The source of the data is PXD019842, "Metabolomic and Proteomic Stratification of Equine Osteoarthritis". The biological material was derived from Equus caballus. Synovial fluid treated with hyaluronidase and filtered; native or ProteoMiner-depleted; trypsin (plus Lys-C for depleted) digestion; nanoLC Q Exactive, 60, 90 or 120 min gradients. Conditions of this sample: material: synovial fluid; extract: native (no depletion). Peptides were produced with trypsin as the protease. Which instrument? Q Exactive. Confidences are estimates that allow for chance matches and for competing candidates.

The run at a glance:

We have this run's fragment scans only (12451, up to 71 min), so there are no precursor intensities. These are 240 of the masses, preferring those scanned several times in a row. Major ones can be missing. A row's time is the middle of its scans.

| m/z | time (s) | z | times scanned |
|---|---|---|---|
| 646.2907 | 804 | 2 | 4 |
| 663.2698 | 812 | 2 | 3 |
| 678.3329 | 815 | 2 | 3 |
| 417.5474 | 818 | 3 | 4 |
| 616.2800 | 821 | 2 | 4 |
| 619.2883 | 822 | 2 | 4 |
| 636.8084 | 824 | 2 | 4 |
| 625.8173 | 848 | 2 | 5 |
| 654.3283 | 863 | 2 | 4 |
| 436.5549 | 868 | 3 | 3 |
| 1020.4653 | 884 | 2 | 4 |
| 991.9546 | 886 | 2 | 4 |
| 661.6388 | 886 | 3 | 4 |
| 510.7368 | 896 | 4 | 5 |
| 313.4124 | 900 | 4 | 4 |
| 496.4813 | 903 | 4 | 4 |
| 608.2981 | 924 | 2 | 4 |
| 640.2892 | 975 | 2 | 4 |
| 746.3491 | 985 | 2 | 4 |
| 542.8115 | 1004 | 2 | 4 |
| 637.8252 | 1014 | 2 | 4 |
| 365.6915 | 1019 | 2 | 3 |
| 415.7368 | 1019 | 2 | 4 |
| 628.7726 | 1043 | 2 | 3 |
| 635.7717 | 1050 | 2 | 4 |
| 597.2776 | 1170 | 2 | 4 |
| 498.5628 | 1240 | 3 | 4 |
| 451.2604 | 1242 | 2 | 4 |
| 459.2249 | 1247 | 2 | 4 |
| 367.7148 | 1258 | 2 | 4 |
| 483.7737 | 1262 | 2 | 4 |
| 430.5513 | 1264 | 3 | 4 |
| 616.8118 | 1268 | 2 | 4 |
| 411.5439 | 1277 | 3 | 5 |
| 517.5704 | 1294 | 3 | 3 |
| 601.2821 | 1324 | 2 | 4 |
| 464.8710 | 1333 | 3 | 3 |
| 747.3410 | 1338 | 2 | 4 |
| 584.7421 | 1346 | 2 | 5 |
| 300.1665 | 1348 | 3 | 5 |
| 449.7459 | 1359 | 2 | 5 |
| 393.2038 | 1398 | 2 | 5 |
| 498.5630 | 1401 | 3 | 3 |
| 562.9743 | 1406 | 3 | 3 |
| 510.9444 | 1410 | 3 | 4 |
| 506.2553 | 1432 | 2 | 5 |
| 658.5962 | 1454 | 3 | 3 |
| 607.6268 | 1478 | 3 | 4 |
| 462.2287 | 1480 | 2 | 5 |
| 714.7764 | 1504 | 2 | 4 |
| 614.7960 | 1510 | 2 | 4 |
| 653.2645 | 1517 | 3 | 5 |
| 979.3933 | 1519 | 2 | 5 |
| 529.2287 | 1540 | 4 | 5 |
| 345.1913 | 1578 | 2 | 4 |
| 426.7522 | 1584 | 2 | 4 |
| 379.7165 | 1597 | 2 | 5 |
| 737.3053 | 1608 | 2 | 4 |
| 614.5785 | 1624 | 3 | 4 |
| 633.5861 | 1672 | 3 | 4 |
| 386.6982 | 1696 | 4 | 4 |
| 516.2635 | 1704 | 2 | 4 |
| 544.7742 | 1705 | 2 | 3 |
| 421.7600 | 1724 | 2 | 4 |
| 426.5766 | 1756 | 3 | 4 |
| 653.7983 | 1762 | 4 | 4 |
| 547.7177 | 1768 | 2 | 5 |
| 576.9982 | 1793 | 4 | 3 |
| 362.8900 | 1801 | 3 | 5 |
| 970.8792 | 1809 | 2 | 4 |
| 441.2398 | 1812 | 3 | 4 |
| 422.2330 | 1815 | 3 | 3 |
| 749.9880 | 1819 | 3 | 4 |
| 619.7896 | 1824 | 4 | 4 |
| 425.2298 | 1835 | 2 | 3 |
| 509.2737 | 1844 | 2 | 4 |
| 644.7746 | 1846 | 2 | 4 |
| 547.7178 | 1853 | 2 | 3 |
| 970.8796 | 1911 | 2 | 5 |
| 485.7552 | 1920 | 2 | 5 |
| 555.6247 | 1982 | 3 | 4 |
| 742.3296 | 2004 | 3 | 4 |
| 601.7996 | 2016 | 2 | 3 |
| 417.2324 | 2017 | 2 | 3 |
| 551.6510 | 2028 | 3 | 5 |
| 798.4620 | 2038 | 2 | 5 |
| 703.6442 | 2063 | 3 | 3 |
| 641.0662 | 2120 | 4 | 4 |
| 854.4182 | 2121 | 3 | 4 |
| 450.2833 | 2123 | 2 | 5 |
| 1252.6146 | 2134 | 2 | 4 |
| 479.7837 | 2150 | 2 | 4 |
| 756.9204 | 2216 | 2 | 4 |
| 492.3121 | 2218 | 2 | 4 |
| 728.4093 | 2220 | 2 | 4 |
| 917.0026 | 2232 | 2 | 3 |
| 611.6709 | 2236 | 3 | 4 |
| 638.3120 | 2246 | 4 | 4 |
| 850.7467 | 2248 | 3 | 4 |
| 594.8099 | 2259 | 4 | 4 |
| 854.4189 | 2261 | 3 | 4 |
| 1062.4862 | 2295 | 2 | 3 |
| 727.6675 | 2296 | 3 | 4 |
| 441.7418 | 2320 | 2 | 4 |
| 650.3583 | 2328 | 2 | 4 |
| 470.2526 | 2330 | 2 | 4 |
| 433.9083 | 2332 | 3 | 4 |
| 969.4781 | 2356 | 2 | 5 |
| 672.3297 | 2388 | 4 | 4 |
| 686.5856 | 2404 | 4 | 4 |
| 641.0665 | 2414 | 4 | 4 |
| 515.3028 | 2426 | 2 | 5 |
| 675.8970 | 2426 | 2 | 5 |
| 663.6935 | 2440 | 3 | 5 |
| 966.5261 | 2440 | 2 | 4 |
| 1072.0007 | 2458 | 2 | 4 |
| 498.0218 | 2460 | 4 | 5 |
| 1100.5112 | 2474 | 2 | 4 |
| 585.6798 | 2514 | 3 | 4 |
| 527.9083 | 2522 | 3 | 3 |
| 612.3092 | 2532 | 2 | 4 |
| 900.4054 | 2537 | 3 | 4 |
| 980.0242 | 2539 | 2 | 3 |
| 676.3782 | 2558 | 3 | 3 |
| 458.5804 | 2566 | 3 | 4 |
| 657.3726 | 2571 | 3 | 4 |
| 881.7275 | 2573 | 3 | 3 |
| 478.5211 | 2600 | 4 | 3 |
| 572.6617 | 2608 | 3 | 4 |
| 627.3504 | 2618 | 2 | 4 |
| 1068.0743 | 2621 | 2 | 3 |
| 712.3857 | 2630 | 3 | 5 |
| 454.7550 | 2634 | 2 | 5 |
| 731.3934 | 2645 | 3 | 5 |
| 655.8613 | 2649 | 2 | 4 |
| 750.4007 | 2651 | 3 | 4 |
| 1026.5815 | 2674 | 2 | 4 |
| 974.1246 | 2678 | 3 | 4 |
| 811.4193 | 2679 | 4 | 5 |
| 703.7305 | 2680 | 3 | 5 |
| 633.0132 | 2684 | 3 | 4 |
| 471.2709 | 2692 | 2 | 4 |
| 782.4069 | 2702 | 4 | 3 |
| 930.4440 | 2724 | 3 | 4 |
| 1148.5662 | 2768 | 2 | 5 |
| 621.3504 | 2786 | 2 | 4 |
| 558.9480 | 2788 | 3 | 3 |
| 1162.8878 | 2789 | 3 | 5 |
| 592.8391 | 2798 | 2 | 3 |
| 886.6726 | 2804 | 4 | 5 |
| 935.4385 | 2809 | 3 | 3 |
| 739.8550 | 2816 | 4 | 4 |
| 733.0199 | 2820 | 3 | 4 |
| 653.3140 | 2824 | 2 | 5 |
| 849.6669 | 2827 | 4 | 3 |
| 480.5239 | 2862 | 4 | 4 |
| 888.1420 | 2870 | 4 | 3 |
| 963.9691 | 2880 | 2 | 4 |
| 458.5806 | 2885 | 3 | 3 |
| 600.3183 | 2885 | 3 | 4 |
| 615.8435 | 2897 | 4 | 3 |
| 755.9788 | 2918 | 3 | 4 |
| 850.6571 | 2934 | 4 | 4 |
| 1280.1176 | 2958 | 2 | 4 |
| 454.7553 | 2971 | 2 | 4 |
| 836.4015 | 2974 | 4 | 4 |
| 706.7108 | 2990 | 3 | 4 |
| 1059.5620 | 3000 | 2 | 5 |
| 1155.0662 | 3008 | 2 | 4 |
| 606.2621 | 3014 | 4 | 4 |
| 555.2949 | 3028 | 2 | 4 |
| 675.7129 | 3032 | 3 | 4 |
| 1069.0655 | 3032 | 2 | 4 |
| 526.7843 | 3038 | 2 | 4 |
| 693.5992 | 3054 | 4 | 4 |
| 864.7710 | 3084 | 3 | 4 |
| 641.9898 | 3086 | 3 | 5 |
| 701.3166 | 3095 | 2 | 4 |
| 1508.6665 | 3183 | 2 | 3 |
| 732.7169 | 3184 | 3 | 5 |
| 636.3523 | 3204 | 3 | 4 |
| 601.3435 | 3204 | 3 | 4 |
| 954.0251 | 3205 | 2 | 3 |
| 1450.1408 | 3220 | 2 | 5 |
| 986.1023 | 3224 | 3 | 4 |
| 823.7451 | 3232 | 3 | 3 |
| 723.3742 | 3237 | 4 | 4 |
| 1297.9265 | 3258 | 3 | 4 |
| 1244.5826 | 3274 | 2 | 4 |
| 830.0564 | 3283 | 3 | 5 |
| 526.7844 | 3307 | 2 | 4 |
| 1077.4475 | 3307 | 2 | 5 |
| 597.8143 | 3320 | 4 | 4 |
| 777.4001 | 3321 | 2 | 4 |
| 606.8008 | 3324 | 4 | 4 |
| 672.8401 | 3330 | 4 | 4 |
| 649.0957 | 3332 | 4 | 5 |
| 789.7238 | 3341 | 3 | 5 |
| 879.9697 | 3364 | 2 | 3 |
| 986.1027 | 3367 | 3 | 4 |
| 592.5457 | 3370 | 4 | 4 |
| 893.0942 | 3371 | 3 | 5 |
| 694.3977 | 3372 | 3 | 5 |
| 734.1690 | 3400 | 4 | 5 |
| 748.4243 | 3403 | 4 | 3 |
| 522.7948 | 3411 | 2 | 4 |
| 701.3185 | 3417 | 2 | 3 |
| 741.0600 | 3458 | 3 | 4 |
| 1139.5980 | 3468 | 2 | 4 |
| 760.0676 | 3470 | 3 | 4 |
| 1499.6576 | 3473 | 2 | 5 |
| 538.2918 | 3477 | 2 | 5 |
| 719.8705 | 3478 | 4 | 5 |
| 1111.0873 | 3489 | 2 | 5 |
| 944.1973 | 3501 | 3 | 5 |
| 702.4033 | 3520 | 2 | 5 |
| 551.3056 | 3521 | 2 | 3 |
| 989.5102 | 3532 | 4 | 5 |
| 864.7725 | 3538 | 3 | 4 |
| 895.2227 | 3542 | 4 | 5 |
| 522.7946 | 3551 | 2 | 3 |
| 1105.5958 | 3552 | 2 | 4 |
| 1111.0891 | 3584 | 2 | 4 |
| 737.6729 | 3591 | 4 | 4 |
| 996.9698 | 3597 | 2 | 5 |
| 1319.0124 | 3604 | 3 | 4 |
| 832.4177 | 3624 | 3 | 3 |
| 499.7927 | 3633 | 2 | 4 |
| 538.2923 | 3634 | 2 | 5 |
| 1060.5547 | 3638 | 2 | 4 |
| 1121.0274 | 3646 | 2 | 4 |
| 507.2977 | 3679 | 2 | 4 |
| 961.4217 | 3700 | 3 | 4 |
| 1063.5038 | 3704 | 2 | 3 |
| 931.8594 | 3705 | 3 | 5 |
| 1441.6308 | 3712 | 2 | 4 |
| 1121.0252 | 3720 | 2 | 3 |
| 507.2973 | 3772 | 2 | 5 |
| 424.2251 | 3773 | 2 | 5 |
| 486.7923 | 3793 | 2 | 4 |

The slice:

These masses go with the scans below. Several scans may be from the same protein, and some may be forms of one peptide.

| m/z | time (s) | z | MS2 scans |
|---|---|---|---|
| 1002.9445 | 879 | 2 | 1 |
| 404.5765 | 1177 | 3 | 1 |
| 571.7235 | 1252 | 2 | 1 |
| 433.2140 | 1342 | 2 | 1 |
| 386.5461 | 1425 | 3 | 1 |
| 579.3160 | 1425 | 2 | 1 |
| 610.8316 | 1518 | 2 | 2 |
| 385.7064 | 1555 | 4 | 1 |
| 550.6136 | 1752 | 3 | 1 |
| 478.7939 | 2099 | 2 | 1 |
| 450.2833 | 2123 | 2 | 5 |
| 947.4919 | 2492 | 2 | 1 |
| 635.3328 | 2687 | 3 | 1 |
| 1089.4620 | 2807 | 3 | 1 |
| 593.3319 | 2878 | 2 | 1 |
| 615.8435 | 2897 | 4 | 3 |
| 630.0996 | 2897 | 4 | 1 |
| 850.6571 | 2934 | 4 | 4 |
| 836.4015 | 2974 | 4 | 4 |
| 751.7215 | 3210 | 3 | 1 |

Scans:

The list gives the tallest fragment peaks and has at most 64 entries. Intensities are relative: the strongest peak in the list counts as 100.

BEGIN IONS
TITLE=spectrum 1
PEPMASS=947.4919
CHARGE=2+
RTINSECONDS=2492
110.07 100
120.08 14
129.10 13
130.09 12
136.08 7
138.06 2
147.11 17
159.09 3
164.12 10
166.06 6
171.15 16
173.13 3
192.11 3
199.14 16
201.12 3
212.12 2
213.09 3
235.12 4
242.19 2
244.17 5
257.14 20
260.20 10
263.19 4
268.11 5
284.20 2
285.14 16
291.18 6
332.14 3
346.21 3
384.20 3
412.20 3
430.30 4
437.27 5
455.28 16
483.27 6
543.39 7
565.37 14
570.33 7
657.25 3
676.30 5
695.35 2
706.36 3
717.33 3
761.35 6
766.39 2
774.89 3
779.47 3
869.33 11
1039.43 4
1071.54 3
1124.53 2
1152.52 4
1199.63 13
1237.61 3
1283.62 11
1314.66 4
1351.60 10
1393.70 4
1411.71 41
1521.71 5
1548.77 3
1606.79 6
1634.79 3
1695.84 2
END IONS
Putative peptide: VVFHPDYQEVDIGLIK plus a sodium ion in place of a proton (+21.982 Da), site not determined
How sure: very likely
Protein: Haptoglobin (LOC100067869, F6XWM5)
Peak annotations:
ion	m/z
y1+ +K	147.11
y2+ +I	260.20
y4+ +GL	430.30
y5+ +I	543.39
y7+ +VD(na)	779.47
y10+ +YQE	1199.63
y11+ +D	1314.66
y12+ +P	1411.71
y12++	706.36
y13+ +H	1548.77
y13++	774.89
y14+ +F	1695.84
b2+ +VV	199.14
b3+ +F	346.21
b4+ +H	483.27
b6+ +PD	695.35
b11+	1351.60
b11++	676.30
b13+ +IG	1521.71
b13++	761.35
b14+ +L	1634.79
y1-H2O+	129.10
y1-NH3+	130.09
y2-H2O+	242.19
y12-H2O+	1393.70
a2+	171.15
a4+	455.28
a14+	1606.79
internal PD	213.09
internal HP	235.12
internal FH-CO	257.14
internal IGL	284.20
internal FH	285.14
internal VFH	384.20
H immonium	110.07
F immonium	120.08
Y immonium	136.08

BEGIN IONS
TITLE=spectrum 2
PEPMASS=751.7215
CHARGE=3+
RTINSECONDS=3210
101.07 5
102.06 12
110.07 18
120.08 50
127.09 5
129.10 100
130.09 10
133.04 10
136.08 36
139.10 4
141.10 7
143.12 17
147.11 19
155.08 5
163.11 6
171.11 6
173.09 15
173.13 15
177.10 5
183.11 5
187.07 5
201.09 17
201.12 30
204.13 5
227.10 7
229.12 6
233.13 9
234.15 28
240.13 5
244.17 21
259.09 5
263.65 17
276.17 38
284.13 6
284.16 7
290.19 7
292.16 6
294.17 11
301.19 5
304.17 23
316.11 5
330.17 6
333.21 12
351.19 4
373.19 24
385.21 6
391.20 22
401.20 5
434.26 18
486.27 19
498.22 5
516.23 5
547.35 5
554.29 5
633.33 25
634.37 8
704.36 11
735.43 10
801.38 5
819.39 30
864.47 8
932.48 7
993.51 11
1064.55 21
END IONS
Putative peptide: (cam)-VFSLEADLSGIAEETSLTVSK
How sure: likely
Protein: Serpin family A member 1 (SERPINA1, F7CYP1), if the peptide is right
Peak annotations:
ion	m/z
y1+ +K	147.11
y2+ +S	234.15
y3+ +V	333.21
y4+ +T	434.26
y5+ +L	547.35
y6+ +S	634.37
y7+ +T	735.43
y8+ +E	864.47
y9+ +E	993.51
y10+ +A	1064.55
b2+ +(cam)-VF	304.17
b3+ +S	391.20
b5+ +LE	633.33
b6+ +A	704.36
b7+ +D	819.39
b8+ +L	932.48
y1-NH3+	130.09
b3-H2O+	373.19
b4-H2O+	486.27
b7-H2O+	801.38
a1+	129.10
a2+	276.17
internal GI-CO	143.12
internal GI	171.11
internal EA-CO	173.09
internal SL-CO	173.13
internal SL-H2O	183.11
internal AD	187.07
internal EA	201.09
internal SL	201.12
internal DL	229.12
internal EE	259.09
internal EAD	316.11
internal SLE	330.17
internal SLEA	401.20
E immonium	102.06
F immonium	120.08

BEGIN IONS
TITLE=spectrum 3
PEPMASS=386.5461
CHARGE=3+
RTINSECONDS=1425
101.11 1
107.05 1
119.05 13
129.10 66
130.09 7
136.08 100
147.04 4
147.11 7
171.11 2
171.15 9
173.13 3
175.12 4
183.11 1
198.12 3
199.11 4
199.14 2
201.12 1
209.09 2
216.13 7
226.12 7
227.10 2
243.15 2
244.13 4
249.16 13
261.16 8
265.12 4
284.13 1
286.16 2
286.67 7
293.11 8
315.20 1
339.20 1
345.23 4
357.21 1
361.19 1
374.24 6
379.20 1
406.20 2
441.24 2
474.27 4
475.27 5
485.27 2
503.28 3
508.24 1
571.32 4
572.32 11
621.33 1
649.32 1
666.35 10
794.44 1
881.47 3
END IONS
Putative peptide: YISKYELNK
How sure: near certain
Protein: Complement C3 (C3, A0A9L0RG95)
Peak annotations:
ion	m/z
y1+ +K	147.11
y2+ +N	261.16
y3+ +L	374.24
y4+ +E	503.28
y5+ +Y	666.35
y6+ +K	794.44
y7+ +S	881.47
y7++	441.24
y1-H2O+	129.10
y1-NH3+	130.09
y2-H2O+	243.15
y2-NH3+	244.13
y3-NH3+	357.21
y4-H2O+	485.27
y5-NH3+	649.32
b4-H2O+	474.27
a2+	249.16
internal IS-CO	173.13
internal IS-H2O	183.11
internal SK-H2O	198.12
internal IS	201.12
internal SK	216.13
internal YE-CO	265.12
internal YE	293.11
internal SKY-H2O	361.19
internal SKY	379.20
internal YEL	406.20
internal SKYE	508.24
K immonium	101.11
Y immonium	136.08

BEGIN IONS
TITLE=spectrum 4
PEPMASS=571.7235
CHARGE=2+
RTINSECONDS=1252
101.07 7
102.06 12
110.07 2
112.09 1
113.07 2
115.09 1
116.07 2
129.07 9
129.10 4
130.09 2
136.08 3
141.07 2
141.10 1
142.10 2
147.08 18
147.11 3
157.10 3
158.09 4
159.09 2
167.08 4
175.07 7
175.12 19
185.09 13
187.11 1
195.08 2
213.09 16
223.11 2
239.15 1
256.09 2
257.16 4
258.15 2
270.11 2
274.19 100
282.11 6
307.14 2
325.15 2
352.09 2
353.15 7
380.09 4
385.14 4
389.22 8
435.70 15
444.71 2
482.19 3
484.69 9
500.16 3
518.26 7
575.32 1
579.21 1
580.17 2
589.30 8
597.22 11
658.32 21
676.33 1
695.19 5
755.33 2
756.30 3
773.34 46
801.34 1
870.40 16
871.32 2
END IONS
Putative peptide: SSPDS(ph)AEDVR
How sure: near certain
Protein: Alpha-2-HS-glycoprotein (AHSG, A0A5F5Q0V8)
Peak annotations:
ion	m/z
y1+ +R	175.12
y2+ +V	274.19
y3+ +D	389.22
y4+ +E	518.26
y5+ +A	589.30
y6+ +S(ph)	756.30
y7+ +D	871.32
y8++ +P	484.69
b2+ +SS	175.07
y1-NH3+	158.09
y2-NH3+	257.16
y6-H3PO4+	658.32
y7-H3PO4+	773.34
y8-H3PO4+	870.40
y8-H3PO4++	435.70
a2+	147.08
internal SP-CO	157.10
internal SP-H2O	167.08
internal SP	185.09
internal PD	213.09
internal PDS(ph)	380.09
internal PDS(ph)AE	580.17
internal PDS(ph)AED	695.19
E immonium	102.06
R-NH3 immonium	112.09

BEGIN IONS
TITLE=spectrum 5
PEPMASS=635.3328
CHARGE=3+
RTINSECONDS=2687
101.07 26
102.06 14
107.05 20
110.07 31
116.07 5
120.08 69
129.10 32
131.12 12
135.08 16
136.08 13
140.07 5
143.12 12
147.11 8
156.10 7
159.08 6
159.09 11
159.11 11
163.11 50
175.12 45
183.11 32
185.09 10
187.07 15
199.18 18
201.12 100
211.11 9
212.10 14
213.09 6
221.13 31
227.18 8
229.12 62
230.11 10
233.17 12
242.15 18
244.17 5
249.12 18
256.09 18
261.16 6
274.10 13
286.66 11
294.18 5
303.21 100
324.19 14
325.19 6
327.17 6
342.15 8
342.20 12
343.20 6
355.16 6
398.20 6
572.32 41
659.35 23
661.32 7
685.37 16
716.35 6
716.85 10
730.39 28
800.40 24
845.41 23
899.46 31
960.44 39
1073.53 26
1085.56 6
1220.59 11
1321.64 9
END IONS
Putative peptide: EVLLQTFLDDASPGDKR
How sure: near certain
Protein: Apolipoprotein B (APOB, A0A3Q2HRX3)
Peak annotations:
ion	m/z
y1+ +R	175.12
y2+ +K	303.21
y5+ +PGD	572.32
y5++	286.66
y6+ +S	659.35
y7+ +A	730.39
y8+ +D	845.41
y9+ +D	960.44
y10+ +L	1073.53
y11+ +F	1220.59
y12+ +T	1321.64
y12++	661.32
b2+ +EV	229.12
b3+ +L	342.20
y13-H2O++	716.35
y13-NH3++	716.85
b2-H2O+	211.11
b3-H2O+	324.19
a1+	102.06
a2+	201.12
internal AS	159.08
internal SP	185.09
internal DA	187.07
internal LL-CO	199.18
internal QT-H2O	212.10
internal TF-CO	221.13
internal LL	227.18
internal QT	230.11
internal FL-CO	233.17
internal LQ	242.15
internal TF	249.12
internal DAS-H2O	256.09
internal FL	261.16
internal DAS	274.10
internal LQT-H2O	325.19
internal LQT	343.20
internal PGDK	398.20
Q immonium	101.07
F immonium	120.08

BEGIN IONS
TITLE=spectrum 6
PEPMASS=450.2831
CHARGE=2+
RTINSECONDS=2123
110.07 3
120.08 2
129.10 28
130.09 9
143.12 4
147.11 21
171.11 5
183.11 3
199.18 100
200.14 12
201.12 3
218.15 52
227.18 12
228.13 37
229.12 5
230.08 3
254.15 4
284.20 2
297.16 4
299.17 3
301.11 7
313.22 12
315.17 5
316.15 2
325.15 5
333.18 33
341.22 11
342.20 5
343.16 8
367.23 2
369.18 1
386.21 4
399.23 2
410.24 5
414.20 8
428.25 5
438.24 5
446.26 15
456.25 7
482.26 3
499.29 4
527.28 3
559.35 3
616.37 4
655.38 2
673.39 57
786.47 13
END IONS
Putative peptide: IIGGLLDAK
How sure: near certain
Protein: Haptoglobin (LOC100067869, F6XWM5)
Peak annotations:
ion	m/z
y1+ +K	147.11
y2+ +A	218.15
y3+ +D	333.18
y4+ +L	446.26
y5+ +L	559.35
y6+ +G	616.37
y7+ +G	673.39
y8+ +I	786.47
b2+ +II	227.18
b3+ +G	284.20
b4+ +G	341.22
y1-H2O+	129.10
y1-NH3+	130.09
y2-H2O+	200.14
y2-NH3+	201.12
y3-H2O+	315.17
y3-NH3+	316.15
y4-H2O+	428.25
y7-H2O+	655.38
a2+	199.18
a4+	313.22
internal IG-CO	143.12
internal IG	171.11
internal IGG	228.13
internal LD	229.12
internal LLD	342.20
internal GLLD	399.23

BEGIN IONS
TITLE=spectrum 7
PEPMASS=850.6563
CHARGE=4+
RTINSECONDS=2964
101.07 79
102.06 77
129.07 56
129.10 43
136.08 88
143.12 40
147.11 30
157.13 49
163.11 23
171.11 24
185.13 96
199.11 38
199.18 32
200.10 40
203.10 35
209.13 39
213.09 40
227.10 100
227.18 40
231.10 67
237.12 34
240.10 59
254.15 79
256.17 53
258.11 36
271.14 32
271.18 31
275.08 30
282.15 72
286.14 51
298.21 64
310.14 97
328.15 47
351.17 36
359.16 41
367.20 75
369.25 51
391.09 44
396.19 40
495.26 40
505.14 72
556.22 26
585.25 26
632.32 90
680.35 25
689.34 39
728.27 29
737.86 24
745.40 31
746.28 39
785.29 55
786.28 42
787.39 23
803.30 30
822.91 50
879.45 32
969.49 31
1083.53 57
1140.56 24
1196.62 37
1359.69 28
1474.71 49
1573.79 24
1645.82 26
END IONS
Putative peptide: (cam)-QLNC(cam)DDPETEQAALLAVDYINSHIHQGYK
How sure: toss-up
Protein: Alpha-2-HS-glycoprotein (AHSG, A0A5F5Q0V8), if the peptide is right
Peak annotations:
ion	m/z
y1+ +K	147.11
y3+ +GY	367.20
y4+ +Q	495.26
y5+ +H	632.32
y6+ +I	745.40
y8+ +SH	969.49
y9+ +N	1083.53
y10+ +I	1196.62
y11+ +Y	1359.69
y11++	680.35
y12+ +D	1474.71
y12++	737.86
y13+ +V	1573.79
y13++	787.39
y14++ +A	822.91
y15++ +L	879.45
b6+	803.30
y1-H2O+	129.10
b2-NH3+	282.15
b3-NH3+	396.19
b4-NH3+	556.22
b6-H2O+	785.29
b6-NH3+	786.28
a2+	271.18
internal AAL	256.17
internal QAA	271.14
internal AVD	286.14
internal ALL	298.21
internal PET-H2O	310.14
internal PET	328.15
internal TEQ	359.16
internal AALL	369.25
internal C(cam)DD	391.09
internal NC(cam)DD	505.14
internal PETEQ	585.25
Q immonium	101.07
E immonium	102.06
Y immonium	136.08

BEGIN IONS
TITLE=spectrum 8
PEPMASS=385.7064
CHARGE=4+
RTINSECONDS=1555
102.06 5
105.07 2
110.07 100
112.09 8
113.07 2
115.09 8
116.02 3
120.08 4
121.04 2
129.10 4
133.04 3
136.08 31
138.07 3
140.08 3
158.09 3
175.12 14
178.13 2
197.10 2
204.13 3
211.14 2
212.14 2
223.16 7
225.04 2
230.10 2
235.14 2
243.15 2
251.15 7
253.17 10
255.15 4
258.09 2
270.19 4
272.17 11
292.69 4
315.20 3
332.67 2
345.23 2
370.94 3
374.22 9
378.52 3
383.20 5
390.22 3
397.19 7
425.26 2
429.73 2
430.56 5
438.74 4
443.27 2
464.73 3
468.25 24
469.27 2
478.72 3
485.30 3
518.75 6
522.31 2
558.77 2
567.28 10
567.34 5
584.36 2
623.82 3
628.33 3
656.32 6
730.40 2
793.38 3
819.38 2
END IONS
Putative peptide: HLRPC(cam)EYVGRPR
How sure: near certain
Protein: Thiol proteinase inhibitor (KNG1, F7C0D9)
Peak annotations:
ion	m/z
y1+ +R	175.12
y2+ +P	272.17
y4+ +GR	485.30
y4++	243.15
y5+ +V	584.36
y5++	292.69
y6++ +Y	374.22
y7++ +E	438.74
y8++ +C(cam)	518.75
y9++ +P	567.28
y9+++	378.52
y10+++ +R	430.56
y11+++ +L	468.25
b2+ +HL	251.15
b3++ +R	204.13
b5++ +PC(cam)	332.67
b6+ +E	793.38
b6++	397.19
b7++ +Y	478.72
y1-NH3+	158.09
y2-NH3+	255.15
y5-NH3+	567.34
y6-NH3+	730.40
y7-H2O++	429.73
y9-NH3++	558.77
b3-NH3+	390.22
a2+	223.16
internal PC(cam)-CO	230.10
internal PC(cam)	258.09
internal LR	270.19
E immonium	102.06
H immonium	110.07
R-NH3 immonium	112.09
C(cam) immonium	133.04
Y immonium	136.08

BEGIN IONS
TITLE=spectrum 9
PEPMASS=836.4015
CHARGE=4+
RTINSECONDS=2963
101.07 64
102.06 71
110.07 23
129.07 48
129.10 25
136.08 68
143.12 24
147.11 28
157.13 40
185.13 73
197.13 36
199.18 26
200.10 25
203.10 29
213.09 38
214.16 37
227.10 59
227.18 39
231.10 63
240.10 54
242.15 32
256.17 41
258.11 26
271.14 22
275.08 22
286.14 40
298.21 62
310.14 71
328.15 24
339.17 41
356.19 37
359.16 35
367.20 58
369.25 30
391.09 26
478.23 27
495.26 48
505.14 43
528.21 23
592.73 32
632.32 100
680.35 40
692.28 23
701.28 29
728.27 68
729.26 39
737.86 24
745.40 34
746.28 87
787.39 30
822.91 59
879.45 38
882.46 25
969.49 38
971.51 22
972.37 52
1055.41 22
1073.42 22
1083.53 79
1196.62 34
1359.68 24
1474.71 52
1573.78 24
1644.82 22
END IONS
Putative peptide: QLNC(cam)DDPETEQAALLAVDYINSHIHQGYK
How sure: near certain
Protein: Alpha-2-HS-glycoprotein (AHSG, A0A5F5Q0V8)
Peak annotations:
ion	m/z
y1+ +K	147.11
y3+ +GY	367.20
y4+ +Q	495.26
y5+ +H	632.32
y6+ +I	745.40
y7+ +H	882.46
y8+ +S	969.49
y9+ +N	1083.53
y10+ +I	1196.62
y11+ +Y	1359.68
y11++	680.35
y12+ +D	1474.71
y12++	737.86
y13+ +V	1573.78
y13++	787.39
y14+ +A	1644.82
y14++	822.91
y15++ +L	879.45
y17++ +AL	971.51
b2+ +QL	242.15
b3+ +N	356.19
b6+ +C(cam)DD	746.28
b8+ +PE	972.37
b9+ +T	1073.42
y1-H2O+	129.10
y4-NH3+	478.23
b3-NH3+	339.17
b6-H2O+	728.27
b9-H2O+	1055.41
a1+	101.07
a2+	214.16
internal AL-CO	157.13
internal AL	185.13
internal LL-CO	199.18
internal QA	200.10
internal ET-CO	203.10
internal DP	213.09
internal PE	227.10
internal LL	227.18
internal ET	231.10
internal EQ-H2O	240.10
internal AAL	256.17
internal EQ	258.11
internal QAA	271.14
internal NC(cam)	275.08
internal AVD	286.14
internal ALL	298.21
internal PET-H2O	310.14
internal PET	328.15
internal TEQ	359.16
internal AALL	369.25
internal C(cam)DD	391.09
internal NC(cam)DD	505.14
E immonium	102.06
H immonium	110.07
Y immonium	136.08

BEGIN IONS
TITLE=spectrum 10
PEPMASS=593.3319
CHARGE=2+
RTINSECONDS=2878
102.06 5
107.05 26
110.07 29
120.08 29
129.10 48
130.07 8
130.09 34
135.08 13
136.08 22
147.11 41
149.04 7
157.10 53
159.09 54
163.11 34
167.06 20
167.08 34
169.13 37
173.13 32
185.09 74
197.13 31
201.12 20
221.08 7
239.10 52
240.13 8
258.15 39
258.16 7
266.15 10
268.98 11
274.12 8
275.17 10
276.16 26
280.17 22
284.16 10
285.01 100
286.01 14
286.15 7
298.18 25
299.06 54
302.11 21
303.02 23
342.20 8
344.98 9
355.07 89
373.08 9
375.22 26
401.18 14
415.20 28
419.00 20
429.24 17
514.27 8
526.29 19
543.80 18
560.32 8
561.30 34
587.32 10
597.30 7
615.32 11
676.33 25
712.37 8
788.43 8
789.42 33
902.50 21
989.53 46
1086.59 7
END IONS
Putative peptide: VPSILDWVQ(deam)K
How sure: near certain
Protein: Haptoglobin (LOC100067869, F6XWM5)
Peak annotations:
ion	m/z
y1+ +K	147.11
y2+ +Q(deam)	276.16
y3+ +V	375.22
y4+ +W	561.30
y5+ +D	676.33
y6+ +L	789.42
y7+ +I	902.50
y8+ +S	989.53
y9+ +P	1086.59
y9++	543.80
b2+ +VP	197.13
b3+ +S	284.16
y1-H2O+	129.10
y1-NH3+	130.09
y2-H2O+	258.15
b3-H2O+	266.15
a2+	169.13
internal PSI-H2O	280.17
internal PSI	298.18
internal ILD	342.20
internal DWV	401.18
internal LDW	415.20
internal SILD	429.24
internal LDWV	514.27
internal PSILD	526.29
internal PSILDW	712.37
W immonium	159.09

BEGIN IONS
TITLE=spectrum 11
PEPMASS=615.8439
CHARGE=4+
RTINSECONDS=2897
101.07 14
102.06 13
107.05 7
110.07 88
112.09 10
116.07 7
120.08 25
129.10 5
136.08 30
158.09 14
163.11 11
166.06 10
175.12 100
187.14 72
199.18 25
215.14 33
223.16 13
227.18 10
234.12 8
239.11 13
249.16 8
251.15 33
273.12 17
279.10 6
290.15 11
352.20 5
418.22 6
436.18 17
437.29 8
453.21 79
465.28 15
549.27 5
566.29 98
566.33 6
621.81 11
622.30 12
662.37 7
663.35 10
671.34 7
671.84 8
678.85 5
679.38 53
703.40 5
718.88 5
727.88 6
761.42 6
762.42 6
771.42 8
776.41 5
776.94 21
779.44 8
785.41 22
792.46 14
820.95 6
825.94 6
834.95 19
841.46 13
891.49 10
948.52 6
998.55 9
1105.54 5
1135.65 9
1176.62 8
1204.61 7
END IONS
Putative peptide: TLLHTNVEFNRPFVLIIYDR
How sure: near certain
Protein: Serpin family A member 1 (SERPINA1, F7CYP1)
Peak annotations:
ion	m/z
y1+ +R	175.12
y2+ +D	290.15
y3+ +Y	453.21
y4+ +I	566.29
y5+ +I	679.38
y6+ +L	792.46
y9+ +PFV	1135.65
y11++ +NR	703.40
y12++ +F	776.94
y13++ +E	841.46
y16++ +TNV	998.55
b2+ +TL	215.14
b4+ +LH	465.28
b5+ +T	566.33
b7+ +NV	779.44
b11++	663.35
b13++ +PF	785.41
b14++ +V	834.95
b15++ +L	891.49
y1-NH3+	158.09
y2-NH3+	273.12
y3-NH3+	436.18
y4-NH3+	549.27
b6-H2O+	662.37
b7-NH3+	762.42
b13-H2O++	776.41
b14-H2O++	825.94
a2+	187.14
a4+	437.29
internal LL-CO	199.18
internal LH-CO	223.16
internal LL	227.18
internal HT	239.11
internal LH	251.15
internal YD	279.10
internal LHT	352.20
internal FNR	418.22
E immonium	102.06
H immonium	110.07
R-NH3 immonium	112.09
F immonium	120.08
Y immonium	136.08

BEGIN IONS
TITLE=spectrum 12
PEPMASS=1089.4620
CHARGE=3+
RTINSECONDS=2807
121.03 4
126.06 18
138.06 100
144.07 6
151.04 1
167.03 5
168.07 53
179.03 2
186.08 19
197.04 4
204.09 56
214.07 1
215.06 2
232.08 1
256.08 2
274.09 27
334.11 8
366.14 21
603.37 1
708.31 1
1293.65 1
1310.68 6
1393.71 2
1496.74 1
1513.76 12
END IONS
Putative peptide: unidentified

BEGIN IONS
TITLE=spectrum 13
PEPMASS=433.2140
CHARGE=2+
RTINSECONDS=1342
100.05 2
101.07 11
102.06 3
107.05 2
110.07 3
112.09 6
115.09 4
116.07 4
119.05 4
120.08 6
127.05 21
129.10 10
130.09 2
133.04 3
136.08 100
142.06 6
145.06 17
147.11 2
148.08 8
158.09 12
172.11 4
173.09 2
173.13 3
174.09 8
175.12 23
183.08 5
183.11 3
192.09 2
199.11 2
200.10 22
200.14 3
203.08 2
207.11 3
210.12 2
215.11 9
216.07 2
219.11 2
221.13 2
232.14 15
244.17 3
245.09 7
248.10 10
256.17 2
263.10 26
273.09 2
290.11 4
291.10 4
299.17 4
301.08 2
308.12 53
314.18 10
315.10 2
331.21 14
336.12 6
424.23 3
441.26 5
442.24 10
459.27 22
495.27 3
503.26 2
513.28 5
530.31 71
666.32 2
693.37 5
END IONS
Putative peptide: (cam)-DYAQVGR
How sure: likely
Other contenders: D(cam)YAQVGR - long shot
These differ only in where the modification sits.
Protein: Haptoglobin (LOC100067869, F6XWM5)
Peak annotations under the best match:
ion	m/z
y1+ +R	175.12
y2+ +G	232.14
y3+ +V	331.21
y4+ +Q	459.27
y5+ +A	530.31
y6+ +Y	693.37
b2+ +(cam)-DY	336.12
y1-NH3+	158.09
y2-NH3+	215.11
y3-NH3+	314.18
y4-H2O+	441.26
y4-NH3+	442.24
y5-NH3+	513.28
a1+	145.06
a2+	308.12
internal AQ-CO	172.11
internal AQ	200.10
internal AQV	299.17
Q immonium	101.07
R-NH3 immonium	112.09
Y immonium	136.08

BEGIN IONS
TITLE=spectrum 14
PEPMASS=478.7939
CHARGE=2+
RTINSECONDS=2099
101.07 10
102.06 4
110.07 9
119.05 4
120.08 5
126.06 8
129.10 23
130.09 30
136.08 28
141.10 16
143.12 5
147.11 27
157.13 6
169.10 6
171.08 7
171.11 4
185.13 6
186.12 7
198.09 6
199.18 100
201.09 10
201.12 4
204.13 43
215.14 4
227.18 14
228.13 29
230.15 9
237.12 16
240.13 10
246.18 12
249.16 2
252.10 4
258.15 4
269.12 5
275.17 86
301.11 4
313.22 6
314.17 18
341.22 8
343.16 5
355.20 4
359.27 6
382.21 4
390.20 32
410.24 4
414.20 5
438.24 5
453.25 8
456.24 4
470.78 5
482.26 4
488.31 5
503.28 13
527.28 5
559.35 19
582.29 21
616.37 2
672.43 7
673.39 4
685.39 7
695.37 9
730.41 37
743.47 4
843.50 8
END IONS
Putative peptide: IIGGLLDAK(cam)
How sure: long shot
Other contenders: IIGGLLD(cam)AK - long shot
These differ only in where the modification sits.
Protein: Haptoglobin (LOC100067869, F6XWM5), if the peptide is right
Peak annotations under the best match:
ion	m/z
y1+ +K(cam)	204.13
y2+ +A	275.17
y3+ +D	390.20
y4+ +L	503.28
y5+ +L	616.37
y6+ +G	673.39
y7+ +G	730.41
y8+ +I	843.50
b2+ +II	227.18
b4+ +GG	341.22
y1-H2O+	186.12
y2-NH3+	258.15
a2+	199.18
a4+	313.22
internal IG-CO	143.12
internal IG	171.11
internal IGG	228.13

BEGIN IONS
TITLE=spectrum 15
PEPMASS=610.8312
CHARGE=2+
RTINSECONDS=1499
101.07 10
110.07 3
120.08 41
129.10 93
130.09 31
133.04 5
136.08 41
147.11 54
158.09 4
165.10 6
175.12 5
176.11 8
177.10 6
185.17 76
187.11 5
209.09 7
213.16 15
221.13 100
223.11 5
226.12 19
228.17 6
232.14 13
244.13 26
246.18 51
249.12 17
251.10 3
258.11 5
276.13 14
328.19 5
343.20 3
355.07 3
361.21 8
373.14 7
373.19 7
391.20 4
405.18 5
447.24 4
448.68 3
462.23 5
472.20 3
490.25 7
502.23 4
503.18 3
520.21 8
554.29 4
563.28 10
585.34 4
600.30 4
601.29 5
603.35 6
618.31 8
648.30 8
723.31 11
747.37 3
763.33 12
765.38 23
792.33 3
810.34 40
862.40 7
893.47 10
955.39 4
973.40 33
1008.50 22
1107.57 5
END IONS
Putative peptide: LVDKFQEDVK
How sure: near certain
Protein: Serpin family A member 1 (SERPINA1, F7CYP1)
Peak annotations:
ion	m/z
y1+ +K	147.11
y2+ +V	246.18
y3+ +D	361.21
y4+ +E	490.25
y5+ +Q	618.31
y6+ +F	765.38
y7+ +K	893.47
y7++	447.24
y8+ +D	1008.50
y9+ +V	1107.57
y9++	554.29
b2+ +LV	213.16
b3+ +D	328.19
b5+ +KF	603.35
y1-H2O+	129.10
y1-NH3+	130.09
y2-H2O+	228.17
y3-H2O+	343.20
y5-H2O+	600.30
y5-NH3+	601.29
y6-H2O+	747.37
b5-H2O+	585.34
a2+	185.17
internal QED	373.14
internal DKF	391.20
internal FQE	405.18
internal QEDV	472.20
internal FQED	520.21
Q immonium	101.07
F immonium	120.08

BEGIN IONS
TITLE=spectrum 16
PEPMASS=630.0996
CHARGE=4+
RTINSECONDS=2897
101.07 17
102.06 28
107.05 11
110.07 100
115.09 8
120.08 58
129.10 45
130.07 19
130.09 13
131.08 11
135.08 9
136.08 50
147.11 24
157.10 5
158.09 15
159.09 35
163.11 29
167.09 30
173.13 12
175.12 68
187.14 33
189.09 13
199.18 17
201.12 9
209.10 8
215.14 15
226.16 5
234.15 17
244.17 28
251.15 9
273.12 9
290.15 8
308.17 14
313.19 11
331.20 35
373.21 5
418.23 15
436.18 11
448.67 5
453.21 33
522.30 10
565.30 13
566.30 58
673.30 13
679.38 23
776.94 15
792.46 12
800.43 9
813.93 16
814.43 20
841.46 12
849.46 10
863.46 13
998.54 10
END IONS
Relative to scan 11, the neutral mass is about 57.02 Da heavier. The peaks in common include that scan's y2+, y3+, y4+, y5+, y6+, y12++, y13++ and y16++. Shifted by that mass, divided by the ion's charge: scan 11's b4+ to 522.30, b13++ to 813.93, b14++ to 863.46.
Putative peptide: TLLH(cam)TNVEFNRPFVLIIYDR
How sure: likely
Other contenders: (cam)-TLLHTNVEFNRPFVLIIYDR - long shot
These differ only in where the modification sits.
Protein: Serpin family A member 1 (SERPINA1, F7CYP1), if the peptide is right
Peak annotations under the best match:
ion	m/z
y1+ +R	175.12
y2+ +D	290.15
y3+ +Y	453.21
y4+ +I	566.30
y5+ +I	679.38
y6+ +L	792.46
y12++	776.94
y13++ +E	841.46
y16++ +TNV	998.54
b2+ +TL	215.14
b4+ +LH(cam)	522.30
b13++	813.93
b14++ +V	863.46
y1-NH3+	158.09
y2-NH3+	273.12
y3-NH3+	436.18
a2+	187.14
internal LH(cam)	308.17
E immonium	102.06
H immonium	110.07
F immonium	120.08
Y immonium	136.08
b13++ isotope	814.43

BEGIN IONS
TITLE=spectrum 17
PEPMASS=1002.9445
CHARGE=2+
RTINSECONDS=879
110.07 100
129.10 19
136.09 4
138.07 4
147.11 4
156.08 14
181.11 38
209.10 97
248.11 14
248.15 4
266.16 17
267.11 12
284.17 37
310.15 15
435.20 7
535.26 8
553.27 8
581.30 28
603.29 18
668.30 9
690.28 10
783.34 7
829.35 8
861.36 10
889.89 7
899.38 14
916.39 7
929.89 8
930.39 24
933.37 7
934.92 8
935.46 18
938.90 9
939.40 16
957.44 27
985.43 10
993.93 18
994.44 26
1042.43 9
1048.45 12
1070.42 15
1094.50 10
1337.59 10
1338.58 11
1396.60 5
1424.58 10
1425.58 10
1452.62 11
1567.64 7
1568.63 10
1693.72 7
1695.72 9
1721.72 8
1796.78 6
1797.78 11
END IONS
Putative peptide: HATKDDNEHPQEPAEHK, carrying a sodium ion in place of a proton (+21.982 Da) at an undetermined site
How sure: very likely
Protein: Serpin family A member 1 (SERPINA1, F7CYP1)
Peak annotations:
ion	m/z
y1+ +K	147.11
y2+ +H	284.17
y3+ +E(na)	435.20
y5+ +PA	603.29
y8+ +PQE	957.44
y9+ +H	1094.50
y11+ +NE	1337.59
y12+ +D	1452.62
y13+ +D	1567.64
y14+ +K	1695.72
y15+ +T	1796.78
b2+ +HA	209.10
b3+ +T	310.15
b5+ +KD	553.27
b6+ +D	668.30
b9+ +NEH	1048.45
b15+	1721.72
b15++	861.36
b16++ +H	929.89
y1-H2O+	129.10
y2-H2O+	266.16
y15-H2O++	889.89
b5-H2O+	535.26
a2+	181.11
a15+	1693.72
p-H2O++	993.93
p-NH3++	994.44
internal EH	267.11
H immonium	110.07
y11+ isotope	1338.58
y13+ isotope	1568.63
y15+ isotope	1797.78

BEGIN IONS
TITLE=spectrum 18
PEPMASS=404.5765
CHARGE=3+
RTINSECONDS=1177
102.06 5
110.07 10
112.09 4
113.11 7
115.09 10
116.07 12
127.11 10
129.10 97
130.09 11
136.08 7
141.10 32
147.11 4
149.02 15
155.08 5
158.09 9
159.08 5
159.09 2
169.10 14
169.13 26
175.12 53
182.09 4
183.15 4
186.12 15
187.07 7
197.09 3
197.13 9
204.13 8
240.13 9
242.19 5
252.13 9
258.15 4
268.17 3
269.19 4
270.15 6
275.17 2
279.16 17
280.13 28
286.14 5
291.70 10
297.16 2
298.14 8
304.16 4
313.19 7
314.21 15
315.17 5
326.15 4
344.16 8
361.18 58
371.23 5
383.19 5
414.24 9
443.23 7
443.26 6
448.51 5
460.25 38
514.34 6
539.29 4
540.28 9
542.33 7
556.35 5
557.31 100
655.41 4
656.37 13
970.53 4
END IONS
Putative peptide: LKEK(cam)VPVGER
How sure: likely
Protein: Haptoglobin (LOC100067869, F6XWM5), if the peptide is right
Peak annotations:
ion	m/z
y1+ +R	175.12
y2+ +E	304.16
y3+ +G	361.18
y4+ +V	460.25
y5+ +P	557.31
y5++	279.16
y6+ +V	656.37
y8+ +EK(cam)	970.53
b2+ +LK	242.19
b3+ +E	371.23
b4+ +K(cam)	556.35
b5+ +V	655.41
y1-NH3+	158.09
y3-NH3+	344.16
y4-NH3+	443.23
y5-H2O+	539.29
y5-NH3+	540.28
internal GE-CO	159.08
internal VP-CO	169.13
internal GE	187.07
internal VP	197.13
internal KE-H2O	240.13
internal KE	258.15
internal VGE	286.14
internal EK(cam)-H2O	297.16
internal EK(cam)	315.17
internal PVGE	383.19
internal EK(cam)V	414.24
internal KEK(cam)	443.26
internal KEK(cam)V	542.33
E immonium	102.06
R-NH3 immonium	112.09

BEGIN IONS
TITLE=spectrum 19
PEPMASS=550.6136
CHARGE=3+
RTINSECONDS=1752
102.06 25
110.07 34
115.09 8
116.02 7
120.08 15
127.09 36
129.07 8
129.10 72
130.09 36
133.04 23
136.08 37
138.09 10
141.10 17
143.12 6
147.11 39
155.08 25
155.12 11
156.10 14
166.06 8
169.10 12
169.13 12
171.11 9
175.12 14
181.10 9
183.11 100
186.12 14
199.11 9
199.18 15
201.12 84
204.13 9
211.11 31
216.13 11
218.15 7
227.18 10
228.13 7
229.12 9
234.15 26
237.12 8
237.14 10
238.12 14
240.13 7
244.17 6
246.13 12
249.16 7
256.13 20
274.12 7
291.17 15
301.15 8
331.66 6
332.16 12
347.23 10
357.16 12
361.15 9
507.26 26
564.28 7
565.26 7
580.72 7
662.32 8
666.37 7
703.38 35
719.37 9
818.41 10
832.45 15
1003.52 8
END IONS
Putative peptide: EVGPTYK(cam)DPVC(cam)LSK
How sure: likely
Protein: Ceruloplasmin (CP, F6PQ46), if the peptide is right
Peak annotations:
ion	m/z
y1+ +K	147.11
y2+ +S	234.15
y3+ +L	347.23
y4+ +C(cam)	507.26
y6+ +PV	703.38
y7+ +D	818.41
y8+ +K(cam)	1003.52
b2+ +EV	229.12
y1-H2O+	129.10
y1-NH3+	130.09
y2-H2O+	216.13
b2-H2O+	211.11
a1+	102.06
a2+	201.12
internal GPT-H2O	238.12
internal GPT	256.13
internal PVC(cam)	357.16
internal C(cam)LS	361.15
internal TYK(cam)D	565.26
internal PTYK(cam)D	662.32
C(cam) immonium	133.04
Y immonium	136.08

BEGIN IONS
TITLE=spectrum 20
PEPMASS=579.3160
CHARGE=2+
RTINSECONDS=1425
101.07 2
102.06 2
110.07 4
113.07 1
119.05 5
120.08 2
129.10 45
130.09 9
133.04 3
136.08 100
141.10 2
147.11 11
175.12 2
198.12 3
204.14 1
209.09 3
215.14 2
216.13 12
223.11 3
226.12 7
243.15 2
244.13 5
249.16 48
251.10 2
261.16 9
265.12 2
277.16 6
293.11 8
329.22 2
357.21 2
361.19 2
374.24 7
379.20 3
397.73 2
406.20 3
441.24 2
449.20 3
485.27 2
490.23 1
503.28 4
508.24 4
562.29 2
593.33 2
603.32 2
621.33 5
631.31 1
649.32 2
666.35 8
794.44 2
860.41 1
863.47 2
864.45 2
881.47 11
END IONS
The same neutral mass as scan 3, in a different charge state and at about the same time. Recurring here: that scan's y1+, y2+, y3+, y4+, y5+, y6+, y7+ and y7++.
Putative peptide: YISKYELNK
How sure: near certain
Protein: Complement C3 (C3, A0A9L0RG95)
Peak annotations:
ion	m/z
y1+ +K	147.11
y2+ +N	261.16
y3+ +L	374.24
y4+ +E	503.28
y5+ +Y	666.35
y6+ +K	794.44
y6++	397.73
y7+ +S	881.47
y7++	441.24
b2+ +YI	277.16
y1-H2O+	129.10
y1-NH3+	130.09
y2-H2O+	243.15
y2-NH3+	244.13
y3-NH3+	357.21
y4-H2O+	485.27
y5-NH3+	649.32
y7-H2O+	863.47
y7-NH3+	864.45
a2+	249.16
internal SK-H2O	198.12
internal SK	216.13
internal YE-CO	265.12
internal YE	293.11
internal ISK	329.22
internal SKY-H2O	361.19
internal SKY	379.20
internal YEL	406.20
internal SKYE	508.24
E immonium	102.06
Y immonium	136.08

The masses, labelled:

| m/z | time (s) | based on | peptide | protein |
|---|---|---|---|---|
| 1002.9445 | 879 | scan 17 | HATKDDNEHPQEPAEHK + a sodium ion in place of a proton (+21.982 Da) (site open) | SERPINA1 |
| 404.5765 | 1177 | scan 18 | LKEK(cam)VPVGER (uncertain) | Haptoglobin (F6XWM5), if the peptide is right |
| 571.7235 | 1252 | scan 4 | SSPDS(ph)AEDVR | AHSG |
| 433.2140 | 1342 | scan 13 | (cam)-DYAQVGR (site uncertain) | Haptoglobin (F6XWM5) |
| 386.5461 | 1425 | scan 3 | YISKYELNK | Complement C3 (A0A9L0RG95) |
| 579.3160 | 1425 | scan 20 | YISKYELNK | Complement C3 (A0A9L0RG95) |
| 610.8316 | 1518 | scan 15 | LVDKFQEDVK | SERPINA1 |
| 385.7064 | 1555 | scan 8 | HLRPC(cam)EYVGRPR | KNG1 |
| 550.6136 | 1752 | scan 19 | EVGPTYK(cam)DPVC(cam)LSK (uncertain) | Ceruloplasmin (F6PQ46), if the peptide is right |
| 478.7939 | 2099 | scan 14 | IIGGLLDAK(cam) (only a guess) | Haptoglobin (F6XWM5), if the peptide is right |
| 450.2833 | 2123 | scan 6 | IIGGLLDAK | Haptoglobin (F6XWM5) |
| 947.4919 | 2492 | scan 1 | VVFHPDYQEVDIGLIK with a sodium ion in place of a proton (+21.982 Da) (unlocalised) | Haptoglobin (F6XWM5) |
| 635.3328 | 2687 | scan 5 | EVLLQTFLDDASPGDKR | APOB |
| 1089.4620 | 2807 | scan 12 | unknown | - |
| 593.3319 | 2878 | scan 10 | VPSILDWVQ(deam)K | Haptoglobin (F6XWM5) |
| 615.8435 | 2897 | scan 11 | TLLHTNVEFNRPFVLIIYDR | SERPINA1 |
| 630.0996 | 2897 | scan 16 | TLLH(cam)TNVEFNRPFVLIIYDR (uncertain) | SERPINA1, if the peptide is right |
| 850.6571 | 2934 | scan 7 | (cam)-QLNC(cam)DDPETEQAALLAVDYINSHIHQGYK (only a guess) | AHSG, if the peptide is right |
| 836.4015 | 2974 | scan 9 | QLNC(cam)DDPETEQAALLAVDYINSHIHQGYK | AHSG |
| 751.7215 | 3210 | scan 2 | (cam)-VFSLEADLSGIAEETSLTVSK (uncertain) | SERPINA1, if the peptide is right |

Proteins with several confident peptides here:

- Scans 1, 6, 10 and 13: 4 peptides of Haptoglobin (LOC100067869, F6XWM5). These scans cover residues 122-130, 196-211, 231-237 and 352-361 of its 366 residues. Scans 14 and 18 may belong here too.
- Scans 4 and 9: 2 peptides of Alpha-2-HS-glycoprotein (AHSG, A0A5F5Q0V8). These scans cover residues 29-57 and 133-142 of its 363 residues. Scan 7 may belong here too.
- Scans 11, 15 and 17: 3 peptides of Serpin family A member 1 (SERPINA1, F7CYP1). These scans cover residues 36-52, 153-162 and 385-404 of its 421 residues. Scans 2 and 16 may belong here too.